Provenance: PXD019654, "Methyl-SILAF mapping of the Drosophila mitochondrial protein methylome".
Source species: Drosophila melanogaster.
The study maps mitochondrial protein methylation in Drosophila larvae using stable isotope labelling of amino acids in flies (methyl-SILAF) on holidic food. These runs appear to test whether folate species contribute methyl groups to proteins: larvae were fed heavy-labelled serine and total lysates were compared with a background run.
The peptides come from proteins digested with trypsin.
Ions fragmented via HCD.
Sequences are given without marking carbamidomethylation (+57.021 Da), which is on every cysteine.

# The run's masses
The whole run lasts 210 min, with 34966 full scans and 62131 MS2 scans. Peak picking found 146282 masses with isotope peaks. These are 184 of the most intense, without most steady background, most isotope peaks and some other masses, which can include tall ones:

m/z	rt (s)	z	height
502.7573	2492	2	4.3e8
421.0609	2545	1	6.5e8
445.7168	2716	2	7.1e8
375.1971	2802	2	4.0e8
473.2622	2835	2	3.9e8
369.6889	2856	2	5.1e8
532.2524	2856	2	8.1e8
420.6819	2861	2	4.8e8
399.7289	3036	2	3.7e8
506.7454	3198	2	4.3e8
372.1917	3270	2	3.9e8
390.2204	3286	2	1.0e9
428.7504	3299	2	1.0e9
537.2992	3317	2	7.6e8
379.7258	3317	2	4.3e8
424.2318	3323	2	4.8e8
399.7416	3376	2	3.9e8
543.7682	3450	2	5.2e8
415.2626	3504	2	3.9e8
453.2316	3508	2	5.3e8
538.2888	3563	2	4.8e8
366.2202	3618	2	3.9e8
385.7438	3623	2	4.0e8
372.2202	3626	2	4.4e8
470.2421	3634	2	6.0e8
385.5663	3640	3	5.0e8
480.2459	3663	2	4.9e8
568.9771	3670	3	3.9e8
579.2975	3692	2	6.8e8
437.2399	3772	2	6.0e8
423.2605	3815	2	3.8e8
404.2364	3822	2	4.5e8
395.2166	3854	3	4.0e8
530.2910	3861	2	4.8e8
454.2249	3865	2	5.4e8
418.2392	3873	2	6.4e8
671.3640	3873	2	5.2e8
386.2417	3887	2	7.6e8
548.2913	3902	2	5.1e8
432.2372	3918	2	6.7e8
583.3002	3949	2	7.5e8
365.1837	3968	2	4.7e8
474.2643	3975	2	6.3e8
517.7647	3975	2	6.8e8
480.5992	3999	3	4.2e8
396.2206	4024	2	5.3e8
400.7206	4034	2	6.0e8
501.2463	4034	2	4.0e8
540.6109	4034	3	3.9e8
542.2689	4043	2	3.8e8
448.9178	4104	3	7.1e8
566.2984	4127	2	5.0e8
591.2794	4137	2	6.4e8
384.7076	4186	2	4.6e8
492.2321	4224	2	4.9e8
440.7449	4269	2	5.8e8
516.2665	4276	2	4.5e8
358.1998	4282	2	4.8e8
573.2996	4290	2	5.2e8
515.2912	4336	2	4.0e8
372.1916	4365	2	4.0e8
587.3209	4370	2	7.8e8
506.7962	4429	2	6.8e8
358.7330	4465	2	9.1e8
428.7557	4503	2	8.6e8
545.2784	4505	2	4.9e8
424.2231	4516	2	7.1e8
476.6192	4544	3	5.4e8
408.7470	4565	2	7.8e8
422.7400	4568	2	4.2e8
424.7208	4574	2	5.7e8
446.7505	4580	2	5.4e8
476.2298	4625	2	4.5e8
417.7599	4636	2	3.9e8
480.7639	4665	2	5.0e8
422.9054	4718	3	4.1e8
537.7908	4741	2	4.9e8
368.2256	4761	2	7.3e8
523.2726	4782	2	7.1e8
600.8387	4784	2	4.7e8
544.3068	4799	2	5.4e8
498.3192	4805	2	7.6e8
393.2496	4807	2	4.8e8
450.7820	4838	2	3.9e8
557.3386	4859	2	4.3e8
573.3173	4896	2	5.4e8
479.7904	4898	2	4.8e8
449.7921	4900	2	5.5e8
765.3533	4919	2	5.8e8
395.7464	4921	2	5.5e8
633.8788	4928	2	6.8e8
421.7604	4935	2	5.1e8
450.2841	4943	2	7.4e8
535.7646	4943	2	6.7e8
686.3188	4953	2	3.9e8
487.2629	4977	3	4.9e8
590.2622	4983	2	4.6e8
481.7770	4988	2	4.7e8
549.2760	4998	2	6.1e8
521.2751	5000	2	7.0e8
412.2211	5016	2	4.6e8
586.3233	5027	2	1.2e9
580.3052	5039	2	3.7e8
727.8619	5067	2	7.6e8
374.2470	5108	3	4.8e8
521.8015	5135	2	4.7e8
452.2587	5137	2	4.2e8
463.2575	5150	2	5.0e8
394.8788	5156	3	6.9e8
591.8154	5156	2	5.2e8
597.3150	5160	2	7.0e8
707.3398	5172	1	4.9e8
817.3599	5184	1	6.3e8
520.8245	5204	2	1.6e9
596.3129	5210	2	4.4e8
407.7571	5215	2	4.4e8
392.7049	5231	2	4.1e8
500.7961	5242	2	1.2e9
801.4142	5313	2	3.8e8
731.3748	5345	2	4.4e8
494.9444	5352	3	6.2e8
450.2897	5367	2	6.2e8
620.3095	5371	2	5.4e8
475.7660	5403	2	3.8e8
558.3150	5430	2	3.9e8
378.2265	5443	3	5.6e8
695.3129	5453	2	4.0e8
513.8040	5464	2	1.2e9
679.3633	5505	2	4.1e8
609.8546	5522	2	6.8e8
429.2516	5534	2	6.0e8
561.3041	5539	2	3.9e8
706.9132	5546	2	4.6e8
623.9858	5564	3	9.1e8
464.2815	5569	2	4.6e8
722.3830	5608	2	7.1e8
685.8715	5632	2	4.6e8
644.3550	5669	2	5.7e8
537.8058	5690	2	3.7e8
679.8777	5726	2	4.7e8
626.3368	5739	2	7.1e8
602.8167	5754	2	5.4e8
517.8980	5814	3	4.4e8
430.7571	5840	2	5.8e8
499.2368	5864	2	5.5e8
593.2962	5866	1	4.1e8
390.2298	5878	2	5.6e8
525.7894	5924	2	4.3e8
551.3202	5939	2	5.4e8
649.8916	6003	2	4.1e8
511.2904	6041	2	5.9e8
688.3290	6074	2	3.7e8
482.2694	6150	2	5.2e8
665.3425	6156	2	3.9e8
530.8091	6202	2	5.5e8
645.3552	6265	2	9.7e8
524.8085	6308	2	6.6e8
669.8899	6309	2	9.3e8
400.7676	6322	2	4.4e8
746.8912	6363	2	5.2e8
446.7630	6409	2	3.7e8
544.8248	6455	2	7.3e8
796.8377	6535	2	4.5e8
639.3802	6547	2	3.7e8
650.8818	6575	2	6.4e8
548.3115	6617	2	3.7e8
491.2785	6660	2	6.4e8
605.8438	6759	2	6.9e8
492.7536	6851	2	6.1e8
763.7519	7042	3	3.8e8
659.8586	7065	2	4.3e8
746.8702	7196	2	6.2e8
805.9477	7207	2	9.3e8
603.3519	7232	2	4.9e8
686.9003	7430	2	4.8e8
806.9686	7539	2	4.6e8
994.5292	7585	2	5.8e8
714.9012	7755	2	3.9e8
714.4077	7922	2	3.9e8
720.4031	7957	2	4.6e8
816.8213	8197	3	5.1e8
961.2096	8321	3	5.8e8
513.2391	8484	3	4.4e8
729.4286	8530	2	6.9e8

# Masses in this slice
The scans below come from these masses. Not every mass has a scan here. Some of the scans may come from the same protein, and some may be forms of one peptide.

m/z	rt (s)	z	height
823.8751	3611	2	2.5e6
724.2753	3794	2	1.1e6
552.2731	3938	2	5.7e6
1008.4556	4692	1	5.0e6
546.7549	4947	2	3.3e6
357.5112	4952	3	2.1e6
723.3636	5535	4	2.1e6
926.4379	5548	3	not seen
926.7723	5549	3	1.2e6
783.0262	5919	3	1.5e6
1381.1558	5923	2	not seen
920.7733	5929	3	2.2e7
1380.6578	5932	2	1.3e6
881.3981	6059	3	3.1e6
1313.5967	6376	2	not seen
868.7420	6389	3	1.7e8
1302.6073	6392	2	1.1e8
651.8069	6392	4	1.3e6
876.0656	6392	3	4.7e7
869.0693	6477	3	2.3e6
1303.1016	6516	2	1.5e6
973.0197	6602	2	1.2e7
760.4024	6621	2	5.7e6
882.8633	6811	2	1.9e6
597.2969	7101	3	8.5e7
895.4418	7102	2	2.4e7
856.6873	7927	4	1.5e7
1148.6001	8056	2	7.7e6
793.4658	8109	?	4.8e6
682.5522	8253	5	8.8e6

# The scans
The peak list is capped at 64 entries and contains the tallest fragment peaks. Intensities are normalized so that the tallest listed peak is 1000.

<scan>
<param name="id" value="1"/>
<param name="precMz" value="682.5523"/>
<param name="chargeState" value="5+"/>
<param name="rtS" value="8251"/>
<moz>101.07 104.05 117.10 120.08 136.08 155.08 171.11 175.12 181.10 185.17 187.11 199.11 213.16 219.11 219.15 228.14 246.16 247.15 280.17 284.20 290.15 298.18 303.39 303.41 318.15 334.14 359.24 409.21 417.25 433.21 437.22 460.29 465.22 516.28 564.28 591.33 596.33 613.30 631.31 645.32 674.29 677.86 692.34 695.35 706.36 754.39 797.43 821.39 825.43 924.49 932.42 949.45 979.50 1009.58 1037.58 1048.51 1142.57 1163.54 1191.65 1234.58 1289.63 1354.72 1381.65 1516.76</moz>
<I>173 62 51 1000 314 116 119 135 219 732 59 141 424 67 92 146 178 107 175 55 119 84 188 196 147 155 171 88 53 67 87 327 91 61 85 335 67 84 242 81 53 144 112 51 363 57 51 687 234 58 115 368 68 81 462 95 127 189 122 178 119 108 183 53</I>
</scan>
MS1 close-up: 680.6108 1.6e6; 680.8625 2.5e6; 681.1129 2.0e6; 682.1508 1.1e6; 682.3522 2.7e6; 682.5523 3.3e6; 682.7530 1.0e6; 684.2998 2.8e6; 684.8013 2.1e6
Likeliest peptide: LVAGGSRPEGLPGYFVQPTVFADVQDDMTIAR isolated at M+2
Estimated probability: 0.98
From: aldehyde dehydrogenase (NAD(+)) (Q4QPQ0)
Assigned peaks: 101.07 = immonium Q, 104.05 = immonium M, 120.08 = immonium F, 136.08 = immonium Y, 155.08 = internal PG, 171.11 = internal VA, 175.12 = y1, 181.10 = internal PT-18, 185.17 = a2, 199.11 = internal PT, 213.16 = b2, 219.11 = internal FA, 219.15 = internal FV-28, 228.14 = internal VQ, 246.16 = y2, 247.15 = internal FV, 280.17 = internal PTV-18, 284.20 = b3, 298.18 = internal PTV, 318.15 = internal PGY, 334.14 = internal FAD, 359.24 = y3, 433.21 = internal VFAD, 460.29 = y4, 465.22 = internal PGYF, 516.28 = internal PTVFA, 564.28 = internal PGYFV, 591.33 = y5, 596.33 = b13^2+, 631.31 = internal PTVFAD, 677.86 = b14^2+, 692.34 = internal PGYFVQ, 706.36 = y6, 821.39 = y7, 924.49 = b10, 932.42 = y8-17, 949.45 = y8, 1009.58 = a11, 1037.58 = b11, 1048.51 = y9, 1163.54 = y10, 1191.65 = b13, 1234.58 = y11, 1354.72 = b14, 1381.65 = y12

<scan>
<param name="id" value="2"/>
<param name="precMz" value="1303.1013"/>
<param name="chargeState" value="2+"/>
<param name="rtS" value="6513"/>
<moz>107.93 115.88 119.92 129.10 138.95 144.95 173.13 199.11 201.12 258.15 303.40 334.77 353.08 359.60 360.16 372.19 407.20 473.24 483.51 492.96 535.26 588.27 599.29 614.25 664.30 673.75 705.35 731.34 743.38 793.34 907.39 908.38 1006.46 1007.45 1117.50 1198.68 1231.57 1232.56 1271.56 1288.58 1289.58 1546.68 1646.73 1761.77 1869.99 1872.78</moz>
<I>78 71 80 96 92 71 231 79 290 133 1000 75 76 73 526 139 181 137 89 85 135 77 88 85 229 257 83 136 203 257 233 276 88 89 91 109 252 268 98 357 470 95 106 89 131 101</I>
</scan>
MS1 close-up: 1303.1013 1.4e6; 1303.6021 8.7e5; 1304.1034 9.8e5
Likeliest peptide: TVGNPFDLN[+0.9840]TEQGPQVNEEQMEK
Estimated probability: 0.50
Next best: TVGNPFDLNTEQGPQVN[+0.9840]EEQMEK - 0.20; TVGNPFDLNTEQGPQ[+0.9840]VNEEQMEK - 0.15; TVGNPFDLNTEQ[+0.9840]GPQVNEEQMEK - 0.10
From: aldehyde dehydrogenase (NAD(+)) (Q4QPQ0)
Assigned peaks (top candidate): 129.10 = y1-18, 173.13 = a2, 201.12 = b2, 258.15 = b3, 360.16 = internal PFD, 372.19 = b4, 407.20 = y3, 473.24 = internal PFDL, 535.26 = y4, 588.27 = internal PFDLN[+0.9840], 599.29 = b6-17, 664.30 = y5, 731.34 = b7, 793.34 = y6, 907.39 = y7, 1006.46 = y8, 1007.45 = y8 isotope, 1117.50 = y19^2+, 1231.57 = y10, 1271.56 = y11-17, 1288.58 = y11, 1289.58 = y11 isotope, 1646.73 = y14, 1761.77 = y15

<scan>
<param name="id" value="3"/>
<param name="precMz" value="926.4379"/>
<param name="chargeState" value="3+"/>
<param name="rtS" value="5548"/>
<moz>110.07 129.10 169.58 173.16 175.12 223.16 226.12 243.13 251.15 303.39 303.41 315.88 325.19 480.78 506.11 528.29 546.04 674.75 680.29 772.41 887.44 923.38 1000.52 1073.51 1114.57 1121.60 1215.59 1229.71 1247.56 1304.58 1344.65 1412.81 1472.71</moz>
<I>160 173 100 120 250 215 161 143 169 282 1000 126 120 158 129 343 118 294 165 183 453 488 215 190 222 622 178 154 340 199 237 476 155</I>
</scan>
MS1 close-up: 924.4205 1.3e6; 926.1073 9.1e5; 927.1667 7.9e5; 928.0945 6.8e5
Likeliest peptide: RTVGNPFDLNTEQGPQVNEEQM[+15.9949]EK isolated at M+1
Estimated probability: 0.90
From: aldehyde dehydrogenase (NAD(+)) (Q4QPQ0)
Assigned peaks: 129.10 = y1-18, 325.19 = internal PQV, 528.29 = b5, 680.29 = y5, 772.41 = b7, 887.44 = b8, 923.38 = y7, 1000.52 = b9, 1114.57 = b10, 1247.56 = y10, 1304.58 = y11, 1344.65 = b12, 1472.71 = b13

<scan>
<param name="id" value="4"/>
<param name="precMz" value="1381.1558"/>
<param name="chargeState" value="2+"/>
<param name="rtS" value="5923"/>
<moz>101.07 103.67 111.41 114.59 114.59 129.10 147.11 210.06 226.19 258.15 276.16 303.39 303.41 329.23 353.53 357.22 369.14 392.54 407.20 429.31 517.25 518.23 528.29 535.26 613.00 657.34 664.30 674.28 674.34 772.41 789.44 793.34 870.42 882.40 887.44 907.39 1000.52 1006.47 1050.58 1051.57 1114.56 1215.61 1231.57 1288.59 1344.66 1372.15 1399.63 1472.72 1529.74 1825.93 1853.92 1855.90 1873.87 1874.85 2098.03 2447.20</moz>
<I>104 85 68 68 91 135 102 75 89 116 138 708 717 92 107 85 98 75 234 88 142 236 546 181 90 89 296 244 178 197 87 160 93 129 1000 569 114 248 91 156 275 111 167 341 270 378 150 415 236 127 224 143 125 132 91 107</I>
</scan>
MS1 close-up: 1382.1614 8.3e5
Likeliest peptide: RTVGNPFDLNTEQGPQVNEEQMEK isolated at M+1
Estimated probability: 0.99
From: aldehyde dehydrogenase (NAD(+)) (Q4QPQ0)
Assigned peaks: 101.07 = immonium Q, 129.10 = y1-18, 147.11 = y1, 258.15 = y2-18, 276.16 = y2, 329.23 = a3, 357.22 = b3, 407.20 = y3, 517.25 = y4-18, 518.23 = y4-17, 528.29 = b5, 535.26 = y4, 664.30 = y5, 772.41 = b7, 793.34 = y6, 870.42 = b8-17, 887.44 = b8, 907.39 = y7, 1000.52 = b9, 1006.47 = y8, 1114.56 = b10, 1215.61 = b11, 1231.57 = y10, 1288.59 = y11, 1344.66 = b12, 1372.15 = precursor-17^2+, 1399.63 = y12-17, 1472.72 = b13, 1529.74 = b14, 1825.93 = a17, 1853.92 = b17, 1873.87 = y16

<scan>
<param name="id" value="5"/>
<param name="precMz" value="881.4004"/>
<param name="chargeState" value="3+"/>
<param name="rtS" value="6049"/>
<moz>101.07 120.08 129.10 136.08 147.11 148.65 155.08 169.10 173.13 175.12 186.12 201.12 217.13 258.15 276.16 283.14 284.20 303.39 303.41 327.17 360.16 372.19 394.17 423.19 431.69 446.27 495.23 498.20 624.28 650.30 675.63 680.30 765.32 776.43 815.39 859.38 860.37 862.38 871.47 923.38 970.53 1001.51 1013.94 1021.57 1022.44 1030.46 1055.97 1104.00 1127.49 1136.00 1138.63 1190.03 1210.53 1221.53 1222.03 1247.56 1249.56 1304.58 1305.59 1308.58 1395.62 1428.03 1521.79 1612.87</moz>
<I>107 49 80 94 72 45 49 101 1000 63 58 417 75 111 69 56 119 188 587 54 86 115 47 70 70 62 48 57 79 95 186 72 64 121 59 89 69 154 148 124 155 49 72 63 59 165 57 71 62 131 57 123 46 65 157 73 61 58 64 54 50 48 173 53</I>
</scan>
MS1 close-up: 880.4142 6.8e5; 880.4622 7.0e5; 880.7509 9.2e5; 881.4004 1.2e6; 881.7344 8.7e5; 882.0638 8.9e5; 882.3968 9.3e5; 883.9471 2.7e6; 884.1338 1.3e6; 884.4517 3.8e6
Likeliest peptide: TVGNPFDLNTEQGPQVNEEQM[+15.9949]EK plus a sodium ion in place of a proton (+21.982 Da), site not determined
Estimated probability: 0.90
From: aldehyde dehydrogenase (NAD(+)) (Q4QPQ0)
Assigned peaks: 101.07 = immonium Q, 120.08 = immonium F, 129.10 = y1-18, 147.11 = y1, 173.13 = a2, 201.12 = b2, 258.15 = b3, 276.16 = y2, 283.14 = internal QGP, 372.19 = b4, 423.19 = y3, 624.28 = y10^2+, 680.30 = y5, 859.38 = y7-64, 923.38 = y7, 1013.94 = y17^2+, 1022.44 = y8, 1104.00 = y19-64^2+, 1127.49 = y19-17^2+, 1136.00 = y19^2+, 1210.53 = b11, 1221.53 = y21^2+, 1222.03 = y21^2+ isotope, 1247.56 = y10, 1304.58 = y11, 1305.59 = y11 isotope, 1395.62 = b13

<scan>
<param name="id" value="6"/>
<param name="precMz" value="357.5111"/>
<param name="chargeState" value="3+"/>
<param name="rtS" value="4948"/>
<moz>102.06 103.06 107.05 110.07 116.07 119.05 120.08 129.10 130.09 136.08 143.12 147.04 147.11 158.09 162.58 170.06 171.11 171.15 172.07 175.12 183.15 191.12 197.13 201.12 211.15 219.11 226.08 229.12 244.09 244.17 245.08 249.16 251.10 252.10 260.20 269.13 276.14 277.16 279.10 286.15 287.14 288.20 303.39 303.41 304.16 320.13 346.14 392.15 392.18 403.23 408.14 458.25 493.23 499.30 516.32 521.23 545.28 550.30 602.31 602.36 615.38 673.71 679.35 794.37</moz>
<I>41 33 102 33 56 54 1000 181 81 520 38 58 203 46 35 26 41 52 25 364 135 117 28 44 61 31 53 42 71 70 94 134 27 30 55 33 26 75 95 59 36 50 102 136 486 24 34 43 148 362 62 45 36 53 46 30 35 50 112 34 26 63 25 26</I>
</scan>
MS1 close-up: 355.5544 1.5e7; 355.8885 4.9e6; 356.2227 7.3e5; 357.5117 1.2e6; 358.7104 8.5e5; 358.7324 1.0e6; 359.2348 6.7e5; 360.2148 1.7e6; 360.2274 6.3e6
Likeliest peptide: IYDEFVER
Estimated probability: 0.99
From: aldehyde dehydrogenase (NAD(+)) (Q4QPQ0)
Assigned peaks: 102.06 = immonium E, 120.08 = immonium F, 136.08 = immonium Y, 158.09 = y1-17, 175.12 = y1, 201.12 = internal VE-28, 229.12 = internal VE, 245.08 = internal DE, 249.16 = a2, 251.10 = internal YD-28, 277.16 = b2, 279.10 = internal YD, 286.15 = y2-18, 287.14 = y2-17, 304.16 = y2, 392.15 = internal DEF, 392.18 = b3, 403.23 = y3, 408.14 = internal YDE, 493.23 = a4, 521.23 = b4, 550.30 = y4, 679.35 = y5, 794.37 = y6

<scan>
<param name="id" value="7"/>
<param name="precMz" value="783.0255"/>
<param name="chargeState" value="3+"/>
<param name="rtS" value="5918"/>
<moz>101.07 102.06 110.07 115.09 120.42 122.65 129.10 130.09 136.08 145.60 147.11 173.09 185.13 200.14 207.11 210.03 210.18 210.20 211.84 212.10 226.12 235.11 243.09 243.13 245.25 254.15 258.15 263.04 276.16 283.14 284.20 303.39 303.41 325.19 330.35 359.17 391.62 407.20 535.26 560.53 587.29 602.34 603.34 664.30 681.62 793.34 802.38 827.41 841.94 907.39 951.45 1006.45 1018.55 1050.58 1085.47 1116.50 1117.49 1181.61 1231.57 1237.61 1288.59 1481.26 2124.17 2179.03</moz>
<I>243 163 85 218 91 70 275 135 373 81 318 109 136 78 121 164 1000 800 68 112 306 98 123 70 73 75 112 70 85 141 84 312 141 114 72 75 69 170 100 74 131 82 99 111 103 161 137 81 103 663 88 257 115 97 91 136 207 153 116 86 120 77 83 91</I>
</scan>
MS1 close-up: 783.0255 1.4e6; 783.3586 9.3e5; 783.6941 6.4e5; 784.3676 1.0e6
Likeliest peptide: NPFDLNTEQGPQVNEEQMEK
Estimated probability: 0.99
From: aldehyde dehydrogenase (NAD(+)) (Q4QPQ0)
Assigned peaks: 101.07 = immonium Q, 102.06 = immonium E, 129.10 = y1-18, 130.09 = y1-17, 147.11 = y1, 212.10 = b2, 258.15 = y2-18, 276.16 = y2, 283.14 = internal QGP, 325.19 = internal PQV, 359.17 = b3, 407.20 = y3, 535.26 = y4, 587.29 = b5, 664.30 = y5, 793.34 = y6, 802.38 = b7, 907.39 = y7, 1006.45 = y8, 1116.50 = b10, 1117.49 = y9-17, 1231.57 = y10, 1288.59 = y11

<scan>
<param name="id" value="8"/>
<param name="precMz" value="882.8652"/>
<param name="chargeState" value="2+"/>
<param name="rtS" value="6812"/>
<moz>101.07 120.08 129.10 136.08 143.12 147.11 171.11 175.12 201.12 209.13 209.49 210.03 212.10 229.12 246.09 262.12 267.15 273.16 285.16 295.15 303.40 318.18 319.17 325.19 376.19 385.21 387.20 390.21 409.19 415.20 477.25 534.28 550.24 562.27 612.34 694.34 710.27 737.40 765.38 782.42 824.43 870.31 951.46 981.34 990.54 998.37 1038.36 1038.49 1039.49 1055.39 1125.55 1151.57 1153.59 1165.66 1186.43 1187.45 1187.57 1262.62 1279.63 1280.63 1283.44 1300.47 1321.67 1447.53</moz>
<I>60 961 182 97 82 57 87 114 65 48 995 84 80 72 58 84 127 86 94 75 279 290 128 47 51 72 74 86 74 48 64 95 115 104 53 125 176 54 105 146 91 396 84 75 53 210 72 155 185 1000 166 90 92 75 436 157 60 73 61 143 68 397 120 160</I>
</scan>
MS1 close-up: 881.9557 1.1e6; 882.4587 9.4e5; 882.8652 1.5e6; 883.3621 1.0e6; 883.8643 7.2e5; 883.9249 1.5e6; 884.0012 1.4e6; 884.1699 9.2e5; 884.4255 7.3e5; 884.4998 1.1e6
Likeliest peptide: GLFFNMGQCCCAGSR
Estimated probability: 0.99
From: aldehyde dehydrogenase (NAD(+)) (Q4QPQ0)
Assigned peaks: 101.07 = immonium Q, 120.08 = immonium F, 143.12 = a2, 171.11 = b2, 175.12 = y1, 246.09 = internal NM, 262.12 = internal FN, 267.15 = internal FF-28, 295.15 = internal FF, 318.18 = b3, 319.17 = y3, 390.21 = y4, 409.19 = internal FFN, 550.24 = y5, 562.27 = b5-17, 710.27 = y6, 870.31 = y7, 981.34 = y8-17, 998.37 = y8, 1038.36 = y9-17, 1055.39 = y9, 1186.43 = y10, 1283.44 = y11-17, 1300.47 = y11, 1447.53 = y12

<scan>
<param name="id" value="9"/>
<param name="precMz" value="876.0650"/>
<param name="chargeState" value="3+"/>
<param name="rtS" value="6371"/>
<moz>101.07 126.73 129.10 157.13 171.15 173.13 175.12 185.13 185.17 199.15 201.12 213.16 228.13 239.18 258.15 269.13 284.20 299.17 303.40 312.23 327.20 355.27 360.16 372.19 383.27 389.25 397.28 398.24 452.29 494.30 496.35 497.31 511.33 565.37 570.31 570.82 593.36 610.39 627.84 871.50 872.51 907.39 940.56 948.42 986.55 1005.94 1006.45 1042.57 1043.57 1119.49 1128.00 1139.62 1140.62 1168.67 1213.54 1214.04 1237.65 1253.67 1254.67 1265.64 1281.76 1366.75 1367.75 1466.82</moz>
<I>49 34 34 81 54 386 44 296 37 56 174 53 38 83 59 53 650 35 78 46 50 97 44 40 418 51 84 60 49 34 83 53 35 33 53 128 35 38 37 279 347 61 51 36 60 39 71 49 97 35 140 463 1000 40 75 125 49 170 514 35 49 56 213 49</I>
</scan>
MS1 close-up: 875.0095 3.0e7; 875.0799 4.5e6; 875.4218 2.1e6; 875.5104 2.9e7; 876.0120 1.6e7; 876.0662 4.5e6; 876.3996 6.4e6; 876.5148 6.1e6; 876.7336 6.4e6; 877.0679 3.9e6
Likeliest peptide: TVGNPFDLNTEQGPQVNEEQMEK and a sodium ion in place of a proton (+21.982 Da), position not fixed by the fragments
Estimated probability: 0.40
Next best: something else - 0.60
From: aldehyde dehydrogenase (NAD(+)) (Q4QPQ0), if the peptide is right
Assigned peaks: 101.07 = immonium Q, 129.10 = y1-18, 173.13 = a2, 201.12 = b2, 258.15 = b3, 372.19 = b4, 907.39 = y7, 948.42 = y16^2+, 1005.94 = y17^2+, 1006.45 = y8, 1119.49 = y19-17^2+, 1128.00 = y19^2+, 1213.54 = y21^2+, 1214.04 = y21^2+ isotope

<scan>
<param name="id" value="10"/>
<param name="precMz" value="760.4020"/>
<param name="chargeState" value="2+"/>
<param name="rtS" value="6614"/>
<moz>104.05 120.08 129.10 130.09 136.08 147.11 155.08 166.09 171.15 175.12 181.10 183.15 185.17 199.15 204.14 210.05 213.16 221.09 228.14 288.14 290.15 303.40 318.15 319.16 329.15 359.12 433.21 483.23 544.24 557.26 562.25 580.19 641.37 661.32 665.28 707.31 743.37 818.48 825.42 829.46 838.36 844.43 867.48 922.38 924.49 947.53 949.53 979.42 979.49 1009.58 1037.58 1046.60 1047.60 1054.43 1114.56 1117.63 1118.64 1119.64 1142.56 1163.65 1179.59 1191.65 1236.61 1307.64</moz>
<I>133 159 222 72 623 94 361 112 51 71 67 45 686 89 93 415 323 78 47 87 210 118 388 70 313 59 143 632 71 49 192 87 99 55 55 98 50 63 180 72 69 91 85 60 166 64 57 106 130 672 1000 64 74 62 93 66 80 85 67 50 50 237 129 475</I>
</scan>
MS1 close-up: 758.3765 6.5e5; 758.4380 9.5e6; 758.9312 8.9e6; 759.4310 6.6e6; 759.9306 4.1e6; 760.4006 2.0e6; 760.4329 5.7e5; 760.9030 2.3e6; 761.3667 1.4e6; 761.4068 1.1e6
Likeliest peptide: LVAGGSRPEGLPGYF
Estimated probability: 0.99
From: aldehyde dehydrogenase (NAD(+)) (Q4QPQ0)
Assigned peaks: 120.08 = immonium F, 136.08 = immonium Y, 155.08 = internal PG, 166.09 = y1, 185.17 = a2, 213.16 = b2, 221.09 = internal GY, 228.14 = internal VAG, 318.15 = internal PGY, 329.15 = y2, 483.23 = y4, 641.37 = b7, 867.48 = b9, 924.49 = b10, 1009.58 = a11, 1037.58 = b11, 1163.65 = a13, 1179.59 = y11, 1191.65 = b13, 1236.61 = y12, 1307.64 = y13

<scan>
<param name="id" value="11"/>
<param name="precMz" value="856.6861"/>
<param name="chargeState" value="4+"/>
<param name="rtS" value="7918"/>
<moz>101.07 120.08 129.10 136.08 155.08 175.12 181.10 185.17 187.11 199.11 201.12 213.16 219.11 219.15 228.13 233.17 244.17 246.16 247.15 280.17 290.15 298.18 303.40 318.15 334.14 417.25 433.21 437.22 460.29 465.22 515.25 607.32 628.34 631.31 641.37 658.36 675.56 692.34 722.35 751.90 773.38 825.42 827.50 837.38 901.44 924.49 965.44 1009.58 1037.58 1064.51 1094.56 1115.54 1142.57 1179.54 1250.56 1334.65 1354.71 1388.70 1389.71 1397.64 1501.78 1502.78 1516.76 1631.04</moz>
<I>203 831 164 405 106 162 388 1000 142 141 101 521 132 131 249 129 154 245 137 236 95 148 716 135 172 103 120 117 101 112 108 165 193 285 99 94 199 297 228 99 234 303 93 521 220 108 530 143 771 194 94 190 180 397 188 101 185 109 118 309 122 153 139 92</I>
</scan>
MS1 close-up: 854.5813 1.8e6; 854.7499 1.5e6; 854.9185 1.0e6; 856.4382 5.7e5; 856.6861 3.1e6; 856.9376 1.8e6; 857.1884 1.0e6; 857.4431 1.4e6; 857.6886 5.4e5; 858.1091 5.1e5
Likeliest peptide: LVAGGSRPEGLPGYFVQPTVFADVQDDM[+15.9949]TIAR isolated at M+1
Estimated probability: 0.98
From: aldehyde dehydrogenase (NAD(+)) (Q4QPQ0)
Assigned peaks: 101.07 = immonium Q, 120.08 = immonium F, 136.08 = immonium Y, 155.08 = internal PG, 175.12 = y1, 181.10 = internal PT-18, 185.17 = a2, 199.11 = internal PT, 201.12 = internal TV, 213.16 = b2, 219.11 = internal FA, 219.15 = internal FV-28, 228.13 = internal VQ, 246.16 = y2, 247.15 = internal FV, 280.17 = internal PTV-18, 298.18 = internal PTV, 318.15 = internal PGY, 334.14 = internal FAD, 433.21 = internal VFAD, 460.29 = y4, 465.22 = internal PGYF, 607.32 = y5, 631.31 = internal PTVFAD, 641.37 = b7, 658.36 = y6-64, 692.34 = internal PGYFVQ, 722.35 = y6, 773.38 = y7-64, 837.38 = y7, 901.44 = y8-64, 924.49 = b10, 965.44 = y8, 1009.58 = a11, 1037.58 = b11, 1064.51 = y9, 1115.54 = y10-64, 1179.54 = y10, 1250.56 = y11, 1334.65 = y24-17^2+, 1354.71 = b14, 1397.64 = y12, 1501.78 = b15, 1502.78 = b15 isotope

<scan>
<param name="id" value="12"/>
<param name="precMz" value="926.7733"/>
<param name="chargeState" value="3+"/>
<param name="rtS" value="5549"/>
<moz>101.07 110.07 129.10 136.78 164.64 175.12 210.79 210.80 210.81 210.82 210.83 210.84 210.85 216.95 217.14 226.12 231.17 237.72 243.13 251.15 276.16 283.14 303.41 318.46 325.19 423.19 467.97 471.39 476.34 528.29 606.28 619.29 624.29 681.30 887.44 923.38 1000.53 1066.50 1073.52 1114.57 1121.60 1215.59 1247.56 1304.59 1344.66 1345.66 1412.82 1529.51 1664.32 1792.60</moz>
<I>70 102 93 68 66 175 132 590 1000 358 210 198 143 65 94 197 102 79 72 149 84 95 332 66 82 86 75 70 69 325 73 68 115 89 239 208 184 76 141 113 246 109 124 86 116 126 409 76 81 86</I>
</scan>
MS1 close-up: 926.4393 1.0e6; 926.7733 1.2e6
Likeliest peptide: RTVGNPFDLNTEQGPQVNEEQM[+15.9949]EK isolated at M+2
Estimated probability: 0.90
From: aldehyde dehydrogenase (NAD(+)) (Q4QPQ0)
Assigned peaks: 101.07 = immonium Q, 129.10 = y1-18, 276.16 = y2, 283.14 = internal QGP, 325.19 = internal PQV, 423.19 = y3, 528.29 = b5, 624.29 = y10^2+, 887.44 = b8, 923.38 = y7, 1000.53 = b9, 1114.57 = b10, 1247.56 = y10, 1304.59 = y11, 1344.66 = b12, 1345.66 = b12 isotope

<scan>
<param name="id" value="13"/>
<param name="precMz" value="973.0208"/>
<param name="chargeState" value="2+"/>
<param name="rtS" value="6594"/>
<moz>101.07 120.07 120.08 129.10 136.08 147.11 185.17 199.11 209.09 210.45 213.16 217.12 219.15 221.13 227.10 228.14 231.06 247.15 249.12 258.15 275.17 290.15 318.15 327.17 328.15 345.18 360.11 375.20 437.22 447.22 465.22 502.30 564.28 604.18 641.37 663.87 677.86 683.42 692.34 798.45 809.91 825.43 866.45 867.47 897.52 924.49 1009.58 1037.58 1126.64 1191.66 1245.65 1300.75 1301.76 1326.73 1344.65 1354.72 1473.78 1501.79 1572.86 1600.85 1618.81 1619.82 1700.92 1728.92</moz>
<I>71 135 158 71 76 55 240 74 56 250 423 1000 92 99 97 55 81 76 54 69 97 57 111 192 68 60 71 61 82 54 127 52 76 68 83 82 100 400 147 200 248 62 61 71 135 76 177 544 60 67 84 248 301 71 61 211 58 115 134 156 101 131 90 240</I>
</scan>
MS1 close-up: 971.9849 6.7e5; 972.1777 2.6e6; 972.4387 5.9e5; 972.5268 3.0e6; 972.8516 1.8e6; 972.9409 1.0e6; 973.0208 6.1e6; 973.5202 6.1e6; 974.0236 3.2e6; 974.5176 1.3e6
Against scan 10, this peptide measures about 425.24 Da heavier. The peaks in common include scan 10's b2, b7, b9, b10, b11 and b13.
Likeliest peptide: LVAGGSRPEGLPGYFVQPT
Estimated probability: 0.99
From: aldehyde dehydrogenase (NAD(+)) (Q4QPQ0)
Assigned peaks: 101.07 = immonium Q, 120.07 = y1, 120.08 = immonium F, 136.08 = immonium Y, 185.17 = a2, 199.11 = y2-18, 209.09 = internal PE-18, 213.16 = b2, 217.12 = y2, 219.15 = internal FV-28, 227.10 = internal PE, 228.14 = internal VQ, 247.15 = internal FV, 318.15 = internal PGY, 327.17 = y3-18, 328.15 = y3-17, 345.18 = y3, 375.20 = internal FVQ, 465.22 = internal PGYF, 564.28 = internal PGYFV, 641.37 = b7, 677.86 = b14^2+, 692.34 = internal PGYFVQ, 867.47 = b9, 924.49 = b10, 1009.58 = a11, 1037.58 = b11, 1191.66 = b13, 1326.73 = a14, 1354.72 = b14, 1473.78 = a15, 1501.79 = b15, 1572.86 = a16, 1600.85 = b16, 1700.92 = a17, 1728.92 = b17

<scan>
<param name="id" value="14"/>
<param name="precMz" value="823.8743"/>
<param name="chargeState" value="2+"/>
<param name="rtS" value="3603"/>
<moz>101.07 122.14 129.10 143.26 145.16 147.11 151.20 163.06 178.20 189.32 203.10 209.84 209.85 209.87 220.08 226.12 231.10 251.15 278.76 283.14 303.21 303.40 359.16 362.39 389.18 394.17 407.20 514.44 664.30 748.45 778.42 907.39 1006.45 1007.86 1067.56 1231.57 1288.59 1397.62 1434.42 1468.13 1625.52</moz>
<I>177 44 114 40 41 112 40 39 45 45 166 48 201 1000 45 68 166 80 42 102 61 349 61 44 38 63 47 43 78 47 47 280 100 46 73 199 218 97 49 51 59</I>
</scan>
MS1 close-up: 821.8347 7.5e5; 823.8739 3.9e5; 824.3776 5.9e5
Against scan 7, the neutral mass is about 700.32 Da lighter. Shared peaks include scan 7's y1, y3, y5, y7, y8, y10 and y11.
Likeliest peptide: TEQGPQVNEEQMEK
Estimated probability: 0.99
From: aldehyde dehydrogenase (NAD(+)) (Q4QPQ0)
Assigned peaks: 101.07 = immonium Q, 129.10 = y1-18, 147.11 = y1, 203.10 = a2, 231.10 = b2, 283.14 = internal QGP, 359.16 = b3, 389.18 = y3-18, 407.20 = y3, 664.30 = y5, 907.39 = y7, 1006.45 = y8, 1231.57 = y10, 1288.59 = y11

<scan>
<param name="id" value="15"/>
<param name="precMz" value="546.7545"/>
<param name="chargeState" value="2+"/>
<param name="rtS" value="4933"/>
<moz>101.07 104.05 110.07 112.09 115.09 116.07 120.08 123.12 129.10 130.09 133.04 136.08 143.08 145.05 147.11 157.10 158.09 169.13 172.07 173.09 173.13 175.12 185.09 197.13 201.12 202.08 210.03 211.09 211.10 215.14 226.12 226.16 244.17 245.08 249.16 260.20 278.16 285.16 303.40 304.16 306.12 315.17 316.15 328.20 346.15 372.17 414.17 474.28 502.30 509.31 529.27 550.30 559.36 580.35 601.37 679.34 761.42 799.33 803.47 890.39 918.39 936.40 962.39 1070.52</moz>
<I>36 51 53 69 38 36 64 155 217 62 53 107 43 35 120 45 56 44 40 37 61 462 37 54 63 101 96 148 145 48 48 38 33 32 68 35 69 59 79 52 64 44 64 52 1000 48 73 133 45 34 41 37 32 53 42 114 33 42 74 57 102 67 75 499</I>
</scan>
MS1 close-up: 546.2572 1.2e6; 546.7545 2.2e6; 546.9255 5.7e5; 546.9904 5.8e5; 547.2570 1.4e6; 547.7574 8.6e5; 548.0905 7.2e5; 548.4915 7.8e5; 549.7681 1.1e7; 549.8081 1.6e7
Relative to scan 6, this peptide measures about 21.98 Da heavier. Shared peaks include that scan's y1, y2, y4 and y5. Shifted by that mass: that scan's b3 to 414.17.
Likeliest peptide: IYDEFVER + a sodium ion in place of a proton (+21.982 Da) (site open)
Estimated probability: 0.90
From: aldehyde dehydrogenase (NAD(+)) (Q4QPQ0)
Assigned peaks: 112.09 = immonium R-17, 120.08 = immonium F, 136.08 = immonium Y, 158.09 = y1-17, 175.12 = y1, 249.16 = a2, 304.16 = y2, 414.17 = b3, 550.30 = y4, 679.34 = y5, 799.33 = y6-17, 890.39 = a7, 918.39 = b7, 962.39 = y7-17

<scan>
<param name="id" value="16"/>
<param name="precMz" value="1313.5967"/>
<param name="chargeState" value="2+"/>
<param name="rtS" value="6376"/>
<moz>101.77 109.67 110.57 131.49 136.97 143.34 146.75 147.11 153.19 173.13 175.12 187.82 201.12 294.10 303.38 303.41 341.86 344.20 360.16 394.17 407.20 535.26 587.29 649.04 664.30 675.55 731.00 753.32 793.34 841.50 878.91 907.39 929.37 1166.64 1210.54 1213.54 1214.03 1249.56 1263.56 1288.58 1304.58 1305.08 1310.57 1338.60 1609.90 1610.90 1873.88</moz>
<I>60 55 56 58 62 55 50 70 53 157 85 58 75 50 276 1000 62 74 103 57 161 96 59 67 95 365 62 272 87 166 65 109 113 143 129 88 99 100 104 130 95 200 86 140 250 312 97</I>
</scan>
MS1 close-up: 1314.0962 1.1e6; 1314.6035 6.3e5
Likeliest peptide: TVGNPFDLNTEQGPQVNEEQMEK plus a sodium ion in place of a proton (+21.982 Da), site not determined
Estimated probability: 0.40
Next best: something else - 0.60
From: aldehyde dehydrogenase (NAD(+)) (Q4QPQ0), if the peptide is right
Assigned peaks: 147.11 = y1, 173.13 = a2, 201.12 = b2, 407.20 = y3, 535.26 = y4, 664.30 = y5, 753.32 = b7, 793.34 = y6, 907.39 = y7, 1210.54 = b11, 1213.54 = y21^2+, 1288.58 = y11, 1304.58 = precursor-18^2+, 1305.08 = precursor-17^2+, 1338.60 = b12, 1873.88 = y16

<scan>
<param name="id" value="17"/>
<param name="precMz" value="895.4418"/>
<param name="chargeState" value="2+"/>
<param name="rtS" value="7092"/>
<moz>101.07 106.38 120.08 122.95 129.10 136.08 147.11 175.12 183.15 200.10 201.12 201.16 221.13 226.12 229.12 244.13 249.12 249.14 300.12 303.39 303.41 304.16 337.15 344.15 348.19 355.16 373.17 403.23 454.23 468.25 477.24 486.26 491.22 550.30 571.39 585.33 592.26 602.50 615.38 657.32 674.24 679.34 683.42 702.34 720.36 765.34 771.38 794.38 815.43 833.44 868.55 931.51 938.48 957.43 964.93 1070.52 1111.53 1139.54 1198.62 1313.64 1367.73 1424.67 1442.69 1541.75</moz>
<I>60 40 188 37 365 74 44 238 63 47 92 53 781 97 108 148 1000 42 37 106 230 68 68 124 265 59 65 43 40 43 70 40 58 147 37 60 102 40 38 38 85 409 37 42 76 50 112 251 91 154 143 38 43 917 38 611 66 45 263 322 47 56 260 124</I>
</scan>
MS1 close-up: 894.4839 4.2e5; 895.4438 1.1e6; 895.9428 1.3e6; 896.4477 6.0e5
Relative to scan 6, this peptide measures about 719.36 Da heavier. Shared peaks include that scan's y1, y2, y3, y4, y5 and y6. Moved by the same mass: scan 6's b3 to 1111.53 (b9 here).
Likeliest peptide: TFVEDKIYDEFVER
Estimated probability: 0.99
From: aldehyde dehydrogenase (NAD(+)) (Q4QPQ0)
Assigned peaks: 120.08 = immonium F, 136.08 = immonium Y, 175.12 = y1, 201.12 = internal VE-28, 221.13 = a2, 229.12 = internal VE, 244.13 = internal DK, 249.12 = b2, 304.16 = y2, 344.15 = internal VED, 348.19 = b3, 355.16 = internal EDK-18, 373.17 = internal EDK, 403.23 = y3, 477.24 = b4, 486.26 = internal EDKI, 491.22 = internal FVED, 550.30 = y4, 592.26 = b5, 657.32 = y10^2+, 679.34 = y5, 720.36 = b6, 771.38 = y12^2+, 794.38 = y6, 815.43 = b7-18, 833.44 = b7, 957.43 = y7, 1070.52 = y8, 1111.53 = b9, 1198.62 = y9, 1313.64 = y10, 1424.67 = y11-18, 1442.69 = y11, 1541.75 = y12

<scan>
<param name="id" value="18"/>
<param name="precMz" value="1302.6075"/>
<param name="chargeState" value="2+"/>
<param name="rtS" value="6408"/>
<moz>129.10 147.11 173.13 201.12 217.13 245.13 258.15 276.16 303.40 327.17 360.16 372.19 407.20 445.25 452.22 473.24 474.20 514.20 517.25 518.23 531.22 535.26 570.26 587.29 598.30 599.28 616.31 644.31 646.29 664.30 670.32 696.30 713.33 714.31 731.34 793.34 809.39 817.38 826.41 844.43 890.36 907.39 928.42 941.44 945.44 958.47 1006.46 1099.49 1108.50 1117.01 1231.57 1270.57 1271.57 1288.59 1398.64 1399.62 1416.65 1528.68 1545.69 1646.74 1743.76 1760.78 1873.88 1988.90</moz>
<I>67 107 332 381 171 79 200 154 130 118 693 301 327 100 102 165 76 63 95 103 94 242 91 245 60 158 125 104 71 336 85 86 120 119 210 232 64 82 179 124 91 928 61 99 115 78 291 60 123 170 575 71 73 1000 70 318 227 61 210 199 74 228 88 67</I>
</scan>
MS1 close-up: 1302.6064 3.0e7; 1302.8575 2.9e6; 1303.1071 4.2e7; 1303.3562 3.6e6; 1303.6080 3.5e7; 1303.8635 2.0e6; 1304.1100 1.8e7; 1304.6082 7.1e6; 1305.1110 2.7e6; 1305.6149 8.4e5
Relative to scan 7, the neutral mass is about 257.15 Da heavier. Shared peaks include that scan's y3, y4, y5, y6, y7, y8, y10 and y11. Moved by the same mass: that scan's b3 to 616.31 (b6 here), b5 to 844.43 (b8 here).
Likeliest peptide: TVGNPFDLNTEQGPQVNEEQMEK
Estimated probability: 0.99
From: aldehyde dehydrogenase (NAD(+)) (Q4QPQ0)
Assigned peaks: 129.10 = y1-18, 147.11 = y1, 173.13 = a2, 201.12 = b2, 217.13 = internal PF-28, 245.13 = internal PF, 258.15 = b3, 276.16 = y2, 360.16 = internal PFD, 372.19 = b4, 407.20 = y3, 452.22 = b5-17, 473.24 = internal PFDL, 474.20 = internal NPFD, 517.25 = y4-18, 518.23 = y4-17, 535.26 = y4, 587.29 = internal PFDLN, 598.30 = b6-18, 599.28 = b6-17, 616.31 = b6, 646.29 = y5-18, 664.30 = y5, 713.33 = b7-18, 714.31 = b7-17, 731.34 = b7, 793.34 = y6, 826.41 = b8-18, 844.43 = b8, 890.36 = y7-17, 907.39 = y7, 941.44 = b9-17, 958.47 = b9, 1006.46 = y8, 1108.50 = y19-17^2+, 1117.01 = y19^2+, 1231.57 = y10, 1270.57 = y11-18, 1271.57 = y11-17, 1288.59 = y11, 1398.64 = y12-18, 1399.62 = y12-17, 1416.65 = y12, 1528.68 = y13-17, 1545.69 = y13, 1646.74 = y14, 1743.76 = y15-17, 1760.78 = y15, 1873.88 = y16, 1988.90 = y17

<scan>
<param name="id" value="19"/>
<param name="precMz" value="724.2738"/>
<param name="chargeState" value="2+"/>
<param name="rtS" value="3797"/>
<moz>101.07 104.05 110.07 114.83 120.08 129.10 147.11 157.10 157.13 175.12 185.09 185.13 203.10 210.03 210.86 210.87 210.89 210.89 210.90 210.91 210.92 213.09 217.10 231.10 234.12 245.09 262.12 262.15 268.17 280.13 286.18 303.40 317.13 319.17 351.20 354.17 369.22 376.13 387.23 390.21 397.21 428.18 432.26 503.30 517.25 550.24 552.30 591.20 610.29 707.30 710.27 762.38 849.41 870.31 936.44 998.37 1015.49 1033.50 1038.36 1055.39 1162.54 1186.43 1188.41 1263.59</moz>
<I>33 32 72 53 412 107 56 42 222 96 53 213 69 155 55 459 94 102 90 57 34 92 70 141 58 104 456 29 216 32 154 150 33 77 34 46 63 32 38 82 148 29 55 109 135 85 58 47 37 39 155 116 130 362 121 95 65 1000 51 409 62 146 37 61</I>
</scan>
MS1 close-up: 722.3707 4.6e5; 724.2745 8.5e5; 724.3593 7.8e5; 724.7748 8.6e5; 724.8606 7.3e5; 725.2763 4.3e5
Against scan 8, the neutral mass is about 317.18 Da lighter. Shared peaks include that scan's y3, y4, y5, y6, y7, y8, y9 and y10.
Likeliest peptide: FNMGQCCCAGSR
Estimated probability: 0.99
From: aldehyde dehydrogenase (NAD(+)) (Q4QPQ0)
Assigned peaks: 101.07 = immonium Q, 104.05 = immonium M, 120.08 = immonium F, 175.12 = y1, 234.12 = a2, 245.09 = b2-17, 262.12 = b2, 262.15 = y2, 317.13 = internal MGQ, 319.17 = y3, 376.13 = b3-17, 390.21 = y4, 550.24 = y5, 710.27 = y6, 870.31 = y7, 998.37 = y8, 1038.36 = y9-17, 1055.39 = y9, 1186.43 = y10

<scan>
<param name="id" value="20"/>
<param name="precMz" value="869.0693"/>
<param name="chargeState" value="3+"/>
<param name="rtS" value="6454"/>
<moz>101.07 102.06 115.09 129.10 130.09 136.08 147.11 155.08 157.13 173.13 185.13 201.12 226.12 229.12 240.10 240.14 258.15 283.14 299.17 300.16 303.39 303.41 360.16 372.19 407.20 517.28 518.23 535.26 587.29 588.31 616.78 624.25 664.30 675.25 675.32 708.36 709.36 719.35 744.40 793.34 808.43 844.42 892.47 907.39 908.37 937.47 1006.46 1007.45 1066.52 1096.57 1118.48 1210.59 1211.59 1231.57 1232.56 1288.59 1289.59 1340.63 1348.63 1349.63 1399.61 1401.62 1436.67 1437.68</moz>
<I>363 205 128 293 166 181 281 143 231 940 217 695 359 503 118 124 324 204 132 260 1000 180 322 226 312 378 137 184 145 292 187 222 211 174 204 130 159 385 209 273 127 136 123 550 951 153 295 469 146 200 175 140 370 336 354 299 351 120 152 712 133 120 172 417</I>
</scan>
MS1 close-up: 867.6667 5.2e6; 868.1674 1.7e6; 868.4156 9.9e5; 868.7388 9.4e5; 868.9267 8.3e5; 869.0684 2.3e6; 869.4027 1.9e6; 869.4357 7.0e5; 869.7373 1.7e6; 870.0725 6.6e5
Relative to scan 18, the neutral mass is about 0.99 Da heavier. Shared peaks include scan 18's b3, b4, b8, y1, y3, y4, y5 and y6. Shifted by that mass: that scan's y7 to 908.37, y8 to 1007.45, y10 to 1232.56, y11 to 1289.59.
Likeliest peptide: TVGNPFDLNTEQGPQVN[+0.9840]EEQMEK
Estimated probability: 0.70
Next best: TVGNPFDLNTEQGPQ[+0.9840]VNEEQMEK - 0.10; TVGNPFDLN[+0.9840]TEQGPQVNEEQMEK - 0.10; TVGNPFDLNTEQGPQVNEEQMEK isolated at M+1 - 0.10
From: aldehyde dehydrogenase (NAD(+)) (Q4QPQ0)
Assigned peaks (top candidate): 101.07 = immonium Q, 102.06 = immonium E, 129.10 = y1-18, 130.09 = y1-17, 147.11 = y1, 173.13 = a2, 201.12 = b2, 240.14 = b3-18, 258.15 = b3, 283.14 = internal QGP, 360.16 = internal PFD, 372.19 = b4, 407.20 = y3, 518.23 = y4-17, 535.26 = y4, 587.29 = internal PFDLN, 616.78 = y10^2+, 664.30 = y5, 793.34 = y6, 844.42 = b8, 908.37 = y7, 1007.45 = y8, 1118.48 = y9-17, 1232.56 = y10, 1289.59 = y11, 1399.61 = y12-18

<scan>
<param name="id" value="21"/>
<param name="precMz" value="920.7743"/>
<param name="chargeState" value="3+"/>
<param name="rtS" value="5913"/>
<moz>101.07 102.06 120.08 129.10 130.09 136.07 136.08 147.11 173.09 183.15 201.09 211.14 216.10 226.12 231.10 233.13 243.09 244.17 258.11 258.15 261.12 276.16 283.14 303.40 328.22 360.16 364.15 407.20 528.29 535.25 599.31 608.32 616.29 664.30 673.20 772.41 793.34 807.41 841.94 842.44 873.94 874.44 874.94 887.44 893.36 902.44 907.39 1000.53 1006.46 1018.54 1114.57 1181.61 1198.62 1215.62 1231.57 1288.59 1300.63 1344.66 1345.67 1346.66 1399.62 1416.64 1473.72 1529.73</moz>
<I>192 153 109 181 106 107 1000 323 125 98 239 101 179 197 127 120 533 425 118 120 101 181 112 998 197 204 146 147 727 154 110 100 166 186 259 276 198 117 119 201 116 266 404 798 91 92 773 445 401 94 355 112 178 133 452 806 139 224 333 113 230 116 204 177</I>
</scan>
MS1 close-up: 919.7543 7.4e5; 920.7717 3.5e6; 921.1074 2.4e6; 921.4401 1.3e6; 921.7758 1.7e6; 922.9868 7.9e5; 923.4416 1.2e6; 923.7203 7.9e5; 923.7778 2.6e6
Compared with scan 18, this peptide measures about 156.10 Da heavier. The peaks in common include that scan's y4, y5, y6, y7, y8, y10, y11 and y12. Shifted by that mass: scan 18's b4 to 528.29 (b5 here), b6 to 772.41 (b7 here), b7 to 887.44 (b8 here), b8 to 1000.53 (b9 here), b9 to 1114.57 (b10 here).
Likeliest peptide: RTVGNPFDLNTEQGPQVNEEQMEK
Estimated probability: 0.99
From: aldehyde dehydrogenase (NAD(+)) (Q4QPQ0)
Assigned peaks: 101.07 = immonium Q, 102.06 = immonium E, 120.08 = immonium F, 129.10 = y1-18, 130.09 = y1-17, 147.11 = y1, 216.10 = internal NT, 226.12 = internal PQ, 231.10 = internal TE, 258.11 = internal EQ, 258.15 = y2-18, 276.16 = y2, 283.14 = internal QGP, 360.16 = internal PFD, 407.20 = y3, 528.29 = b5, 535.25 = y4, 599.31 = b11-18^2+, 608.32 = b11^2+, 616.29 = y10^2+, 664.30 = y5, 772.41 = b7, 793.34 = y6, 887.44 = b8, 907.39 = y7, 1000.53 = b9, 1006.46 = y8, 1114.57 = b10, 1215.62 = b11, 1231.57 = y10, 1288.59 = y11, 1344.66 = b12, 1345.67 = b12 isotope, 1399.62 = y12-17, 1416.64 = y12, 1529.73 = b14

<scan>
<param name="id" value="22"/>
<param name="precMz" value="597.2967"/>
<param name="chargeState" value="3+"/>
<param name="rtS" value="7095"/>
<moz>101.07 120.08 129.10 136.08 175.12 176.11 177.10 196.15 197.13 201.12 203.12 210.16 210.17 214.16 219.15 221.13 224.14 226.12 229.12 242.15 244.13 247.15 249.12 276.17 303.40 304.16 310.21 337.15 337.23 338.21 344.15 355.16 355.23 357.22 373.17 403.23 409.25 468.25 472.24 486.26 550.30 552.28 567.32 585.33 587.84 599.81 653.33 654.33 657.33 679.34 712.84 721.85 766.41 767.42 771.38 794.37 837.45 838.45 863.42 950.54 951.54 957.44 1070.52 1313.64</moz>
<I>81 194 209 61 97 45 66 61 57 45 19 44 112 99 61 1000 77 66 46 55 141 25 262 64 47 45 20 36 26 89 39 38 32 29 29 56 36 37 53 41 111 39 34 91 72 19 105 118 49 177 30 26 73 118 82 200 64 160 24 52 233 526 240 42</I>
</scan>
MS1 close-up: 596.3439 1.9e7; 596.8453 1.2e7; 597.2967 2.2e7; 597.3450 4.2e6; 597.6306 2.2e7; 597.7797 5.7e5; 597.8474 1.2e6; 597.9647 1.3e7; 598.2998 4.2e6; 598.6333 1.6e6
The same neutral mass as scan 17, in a different charge state and at about the same time. Recurring here: scan 17's y4, y5, y6, y7, y8, y10, y10^2+ and y12^2+.
Likeliest peptide: TFVEDKIYDEFVER
Estimated probability: 0.99
From: aldehyde dehydrogenase (NAD(+)) (Q4QPQ0)
Assigned peaks: 120.08 = immonium F, 136.08 = immonium Y, 175.12 = y1, 201.12 = internal VE-28, 219.15 = internal FV-28, 221.13 = a2, 229.12 = internal VE, 244.13 = internal DK, 247.15 = internal FV, 249.12 = b2, 304.16 = y2, 344.15 = internal VED, 355.16 = internal EDK-18, 357.22 = internal DKI, 373.17 = internal EDK, 403.23 = y3, 472.24 = internal VEDK, 486.26 = internal EDKI, 550.30 = y4, 599.81 = y9^2+, 657.33 = y10^2+, 679.34 = y5, 712.84 = y11-18^2+, 721.85 = y11^2+, 771.38 = y12^2+, 794.37 = y6, 957.44 = y7, 1070.52 = y8, 1313.64 = y10
Another precursor seems to contribute: QLLALTFETR [z=2] - 242.15 = b2, 276.17 = y2, 355.23 = b3, 552.28 = y4, 653.33 = y5, 766.41 = y6, 837.45 = y7, 950.54 = y8

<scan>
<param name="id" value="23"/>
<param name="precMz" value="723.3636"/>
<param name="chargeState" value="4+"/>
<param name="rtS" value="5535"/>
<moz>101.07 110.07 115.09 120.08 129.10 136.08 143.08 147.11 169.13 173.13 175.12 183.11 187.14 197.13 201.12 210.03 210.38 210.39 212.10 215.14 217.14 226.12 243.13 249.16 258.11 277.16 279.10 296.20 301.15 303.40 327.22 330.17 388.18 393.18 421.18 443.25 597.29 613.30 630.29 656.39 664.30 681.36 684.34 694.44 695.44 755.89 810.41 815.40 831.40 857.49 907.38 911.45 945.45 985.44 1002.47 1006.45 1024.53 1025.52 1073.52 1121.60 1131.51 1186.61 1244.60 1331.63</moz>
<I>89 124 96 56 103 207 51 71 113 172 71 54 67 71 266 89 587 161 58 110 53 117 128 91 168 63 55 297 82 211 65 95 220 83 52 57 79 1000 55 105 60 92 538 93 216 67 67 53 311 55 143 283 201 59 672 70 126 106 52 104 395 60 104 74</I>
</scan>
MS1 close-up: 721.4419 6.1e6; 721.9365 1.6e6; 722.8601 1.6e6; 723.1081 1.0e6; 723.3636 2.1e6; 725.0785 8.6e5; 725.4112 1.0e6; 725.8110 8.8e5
Likeliest peptide: KRTVGNPFDLNTEQGPQVNEEQMEK isolated at M+2
Estimated probability: 0.50
Next best: something else - 0.50
From: aldehyde dehydrogenase (NAD(+)) (Q4QPQ0), if the peptide is right
Assigned peaks: 101.07 = immonium Q, 120.08 = immonium F, 129.10 = y1-18, 147.11 = y1, 656.39 = b6, 664.30 = y5, 907.38 = y7, 1006.45 = y8

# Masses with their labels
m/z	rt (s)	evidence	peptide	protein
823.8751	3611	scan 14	TEQGPQVNEEQMEK	aldehyde dehydrogenase (NAD(+)) (Q4QPQ0)
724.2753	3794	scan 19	FNMGQCCCAGSR	aldehyde dehydrogenase (NAD(+)) (Q4QPQ0)
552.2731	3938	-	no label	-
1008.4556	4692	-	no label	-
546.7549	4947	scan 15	IYDEFVER with a sodium ion in place of a proton (+21.982 Da); the site is not settled	aldehyde dehydrogenase (NAD(+)) (Q4QPQ0)
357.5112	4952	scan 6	IYDEFVER	aldehyde dehydrogenase (NAD(+)) (Q4QPQ0)
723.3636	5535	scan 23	KRTVGNPFDLNTEQGPQVNEEQMEK isolated at M+2 (uncertain)	aldehyde dehydrogenase (NAD(+)) (Q4QPQ0), if the peptide is right
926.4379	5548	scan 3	RTVGNPFDLNTEQGPQVNEEQM[+15.9949]EK isolated at M+1	aldehyde dehydrogenase (NAD(+)) (Q4QPQ0)
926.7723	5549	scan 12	RTVGNPFDLNTEQGPQVNEEQM[+15.9949]EK isolated at M+2	aldehyde dehydrogenase (NAD(+)) (Q4QPQ0)
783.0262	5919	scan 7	NPFDLNTEQGPQVNEEQMEK	aldehyde dehydrogenase (NAD(+)) (Q4QPQ0)
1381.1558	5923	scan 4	RTVGNPFDLNTEQGPQVNEEQMEK isolated at M+1	aldehyde dehydrogenase (NAD(+)) (Q4QPQ0)
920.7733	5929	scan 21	RTVGNPFDLNTEQGPQVNEEQMEK	aldehyde dehydrogenase (NAD(+)) (Q4QPQ0)
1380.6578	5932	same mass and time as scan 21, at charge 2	RTVGNPFDLNTEQGPQVNEEQMEK	aldehyde dehydrogenase (NAD(+)) (Q4QPQ0)
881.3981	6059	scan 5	TVGNPFDLNTEQGPQVNEEQM[+15.9949]EK with a sodium ion in place of a proton (+21.982 Da); the site is not settled	aldehyde dehydrogenase (NAD(+)) (Q4QPQ0)
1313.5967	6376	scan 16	TVGNPFDLNTEQGPQVNEEQMEK plus a sodium ion in place of a proton (+21.982 Da), site not determined (only a guess)	aldehyde dehydrogenase (NAD(+)) (Q4QPQ0), if the peptide is right
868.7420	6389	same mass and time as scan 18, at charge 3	TVGNPFDLNTEQGPQVNEEQMEK	aldehyde dehydrogenase (NAD(+)) (Q4QPQ0)
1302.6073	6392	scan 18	TVGNPFDLNTEQGPQVNEEQMEK	aldehyde dehydrogenase (NAD(+)) (Q4QPQ0)
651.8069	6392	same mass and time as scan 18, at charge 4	TVGNPFDLNTEQGPQVNEEQMEK	aldehyde dehydrogenase (NAD(+)) (Q4QPQ0)
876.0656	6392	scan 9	TVGNPFDLNTEQGPQVNEEQMEK + a sodium ion in place of a proton (+21.982 Da) (site open) (only a guess)	aldehyde dehydrogenase (NAD(+)) (Q4QPQ0), if the peptide is right
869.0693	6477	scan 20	TVGNPFDLNTEQGPQVN[+0.9840]EEQMEK (modification uncertain)	aldehyde dehydrogenase (NAD(+)) (Q4QPQ0)
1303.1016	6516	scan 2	TVGNPFDLN[+0.9840]TEQGPQVNEEQMEK (site uncertain)	aldehyde dehydrogenase (NAD(+)) (Q4QPQ0)
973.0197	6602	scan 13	LVAGGSRPEGLPGYFVQPT	aldehyde dehydrogenase (NAD(+)) (Q4QPQ0)
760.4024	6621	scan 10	LVAGGSRPEGLPGYF	aldehyde dehydrogenase (NAD(+)) (Q4QPQ0)
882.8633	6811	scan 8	GLFFNMGQCCCAGSR	aldehyde dehydrogenase (NAD(+)) (Q4QPQ0)
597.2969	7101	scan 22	TFVEDKIYDEFVER	aldehyde dehydrogenase (NAD(+)) (Q4QPQ0)
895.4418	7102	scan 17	TFVEDKIYDEFVER	aldehyde dehydrogenase (NAD(+)) (Q4QPQ0)
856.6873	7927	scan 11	LVAGGSRPEGLPGYFVQPTVFADVQDDM[+15.9949]TIAR isolated at M+1	aldehyde dehydrogenase (NAD(+)) (Q4QPQ0)
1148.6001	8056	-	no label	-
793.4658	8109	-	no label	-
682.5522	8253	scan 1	LVAGGSRPEGLPGYFVQPTVFADVQDDMTIAR isolated at M+2	aldehyde dehydrogenase (NAD(+)) (Q4QPQ0)

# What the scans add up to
- Scans 1, 2, 3, 4, 5, 6, 7, 8, 10, 11, 12, 13, 14, 15, 17, 18, 19, 20, 21 and 22: 11 peptides of aldehyde dehydrogenase (NAD(+)) (Q4QPQ0). These scans cover residues 355-383, 391-414 and 429-460 of its 563 residues. Scans 9, 16 and 23 may belong here too.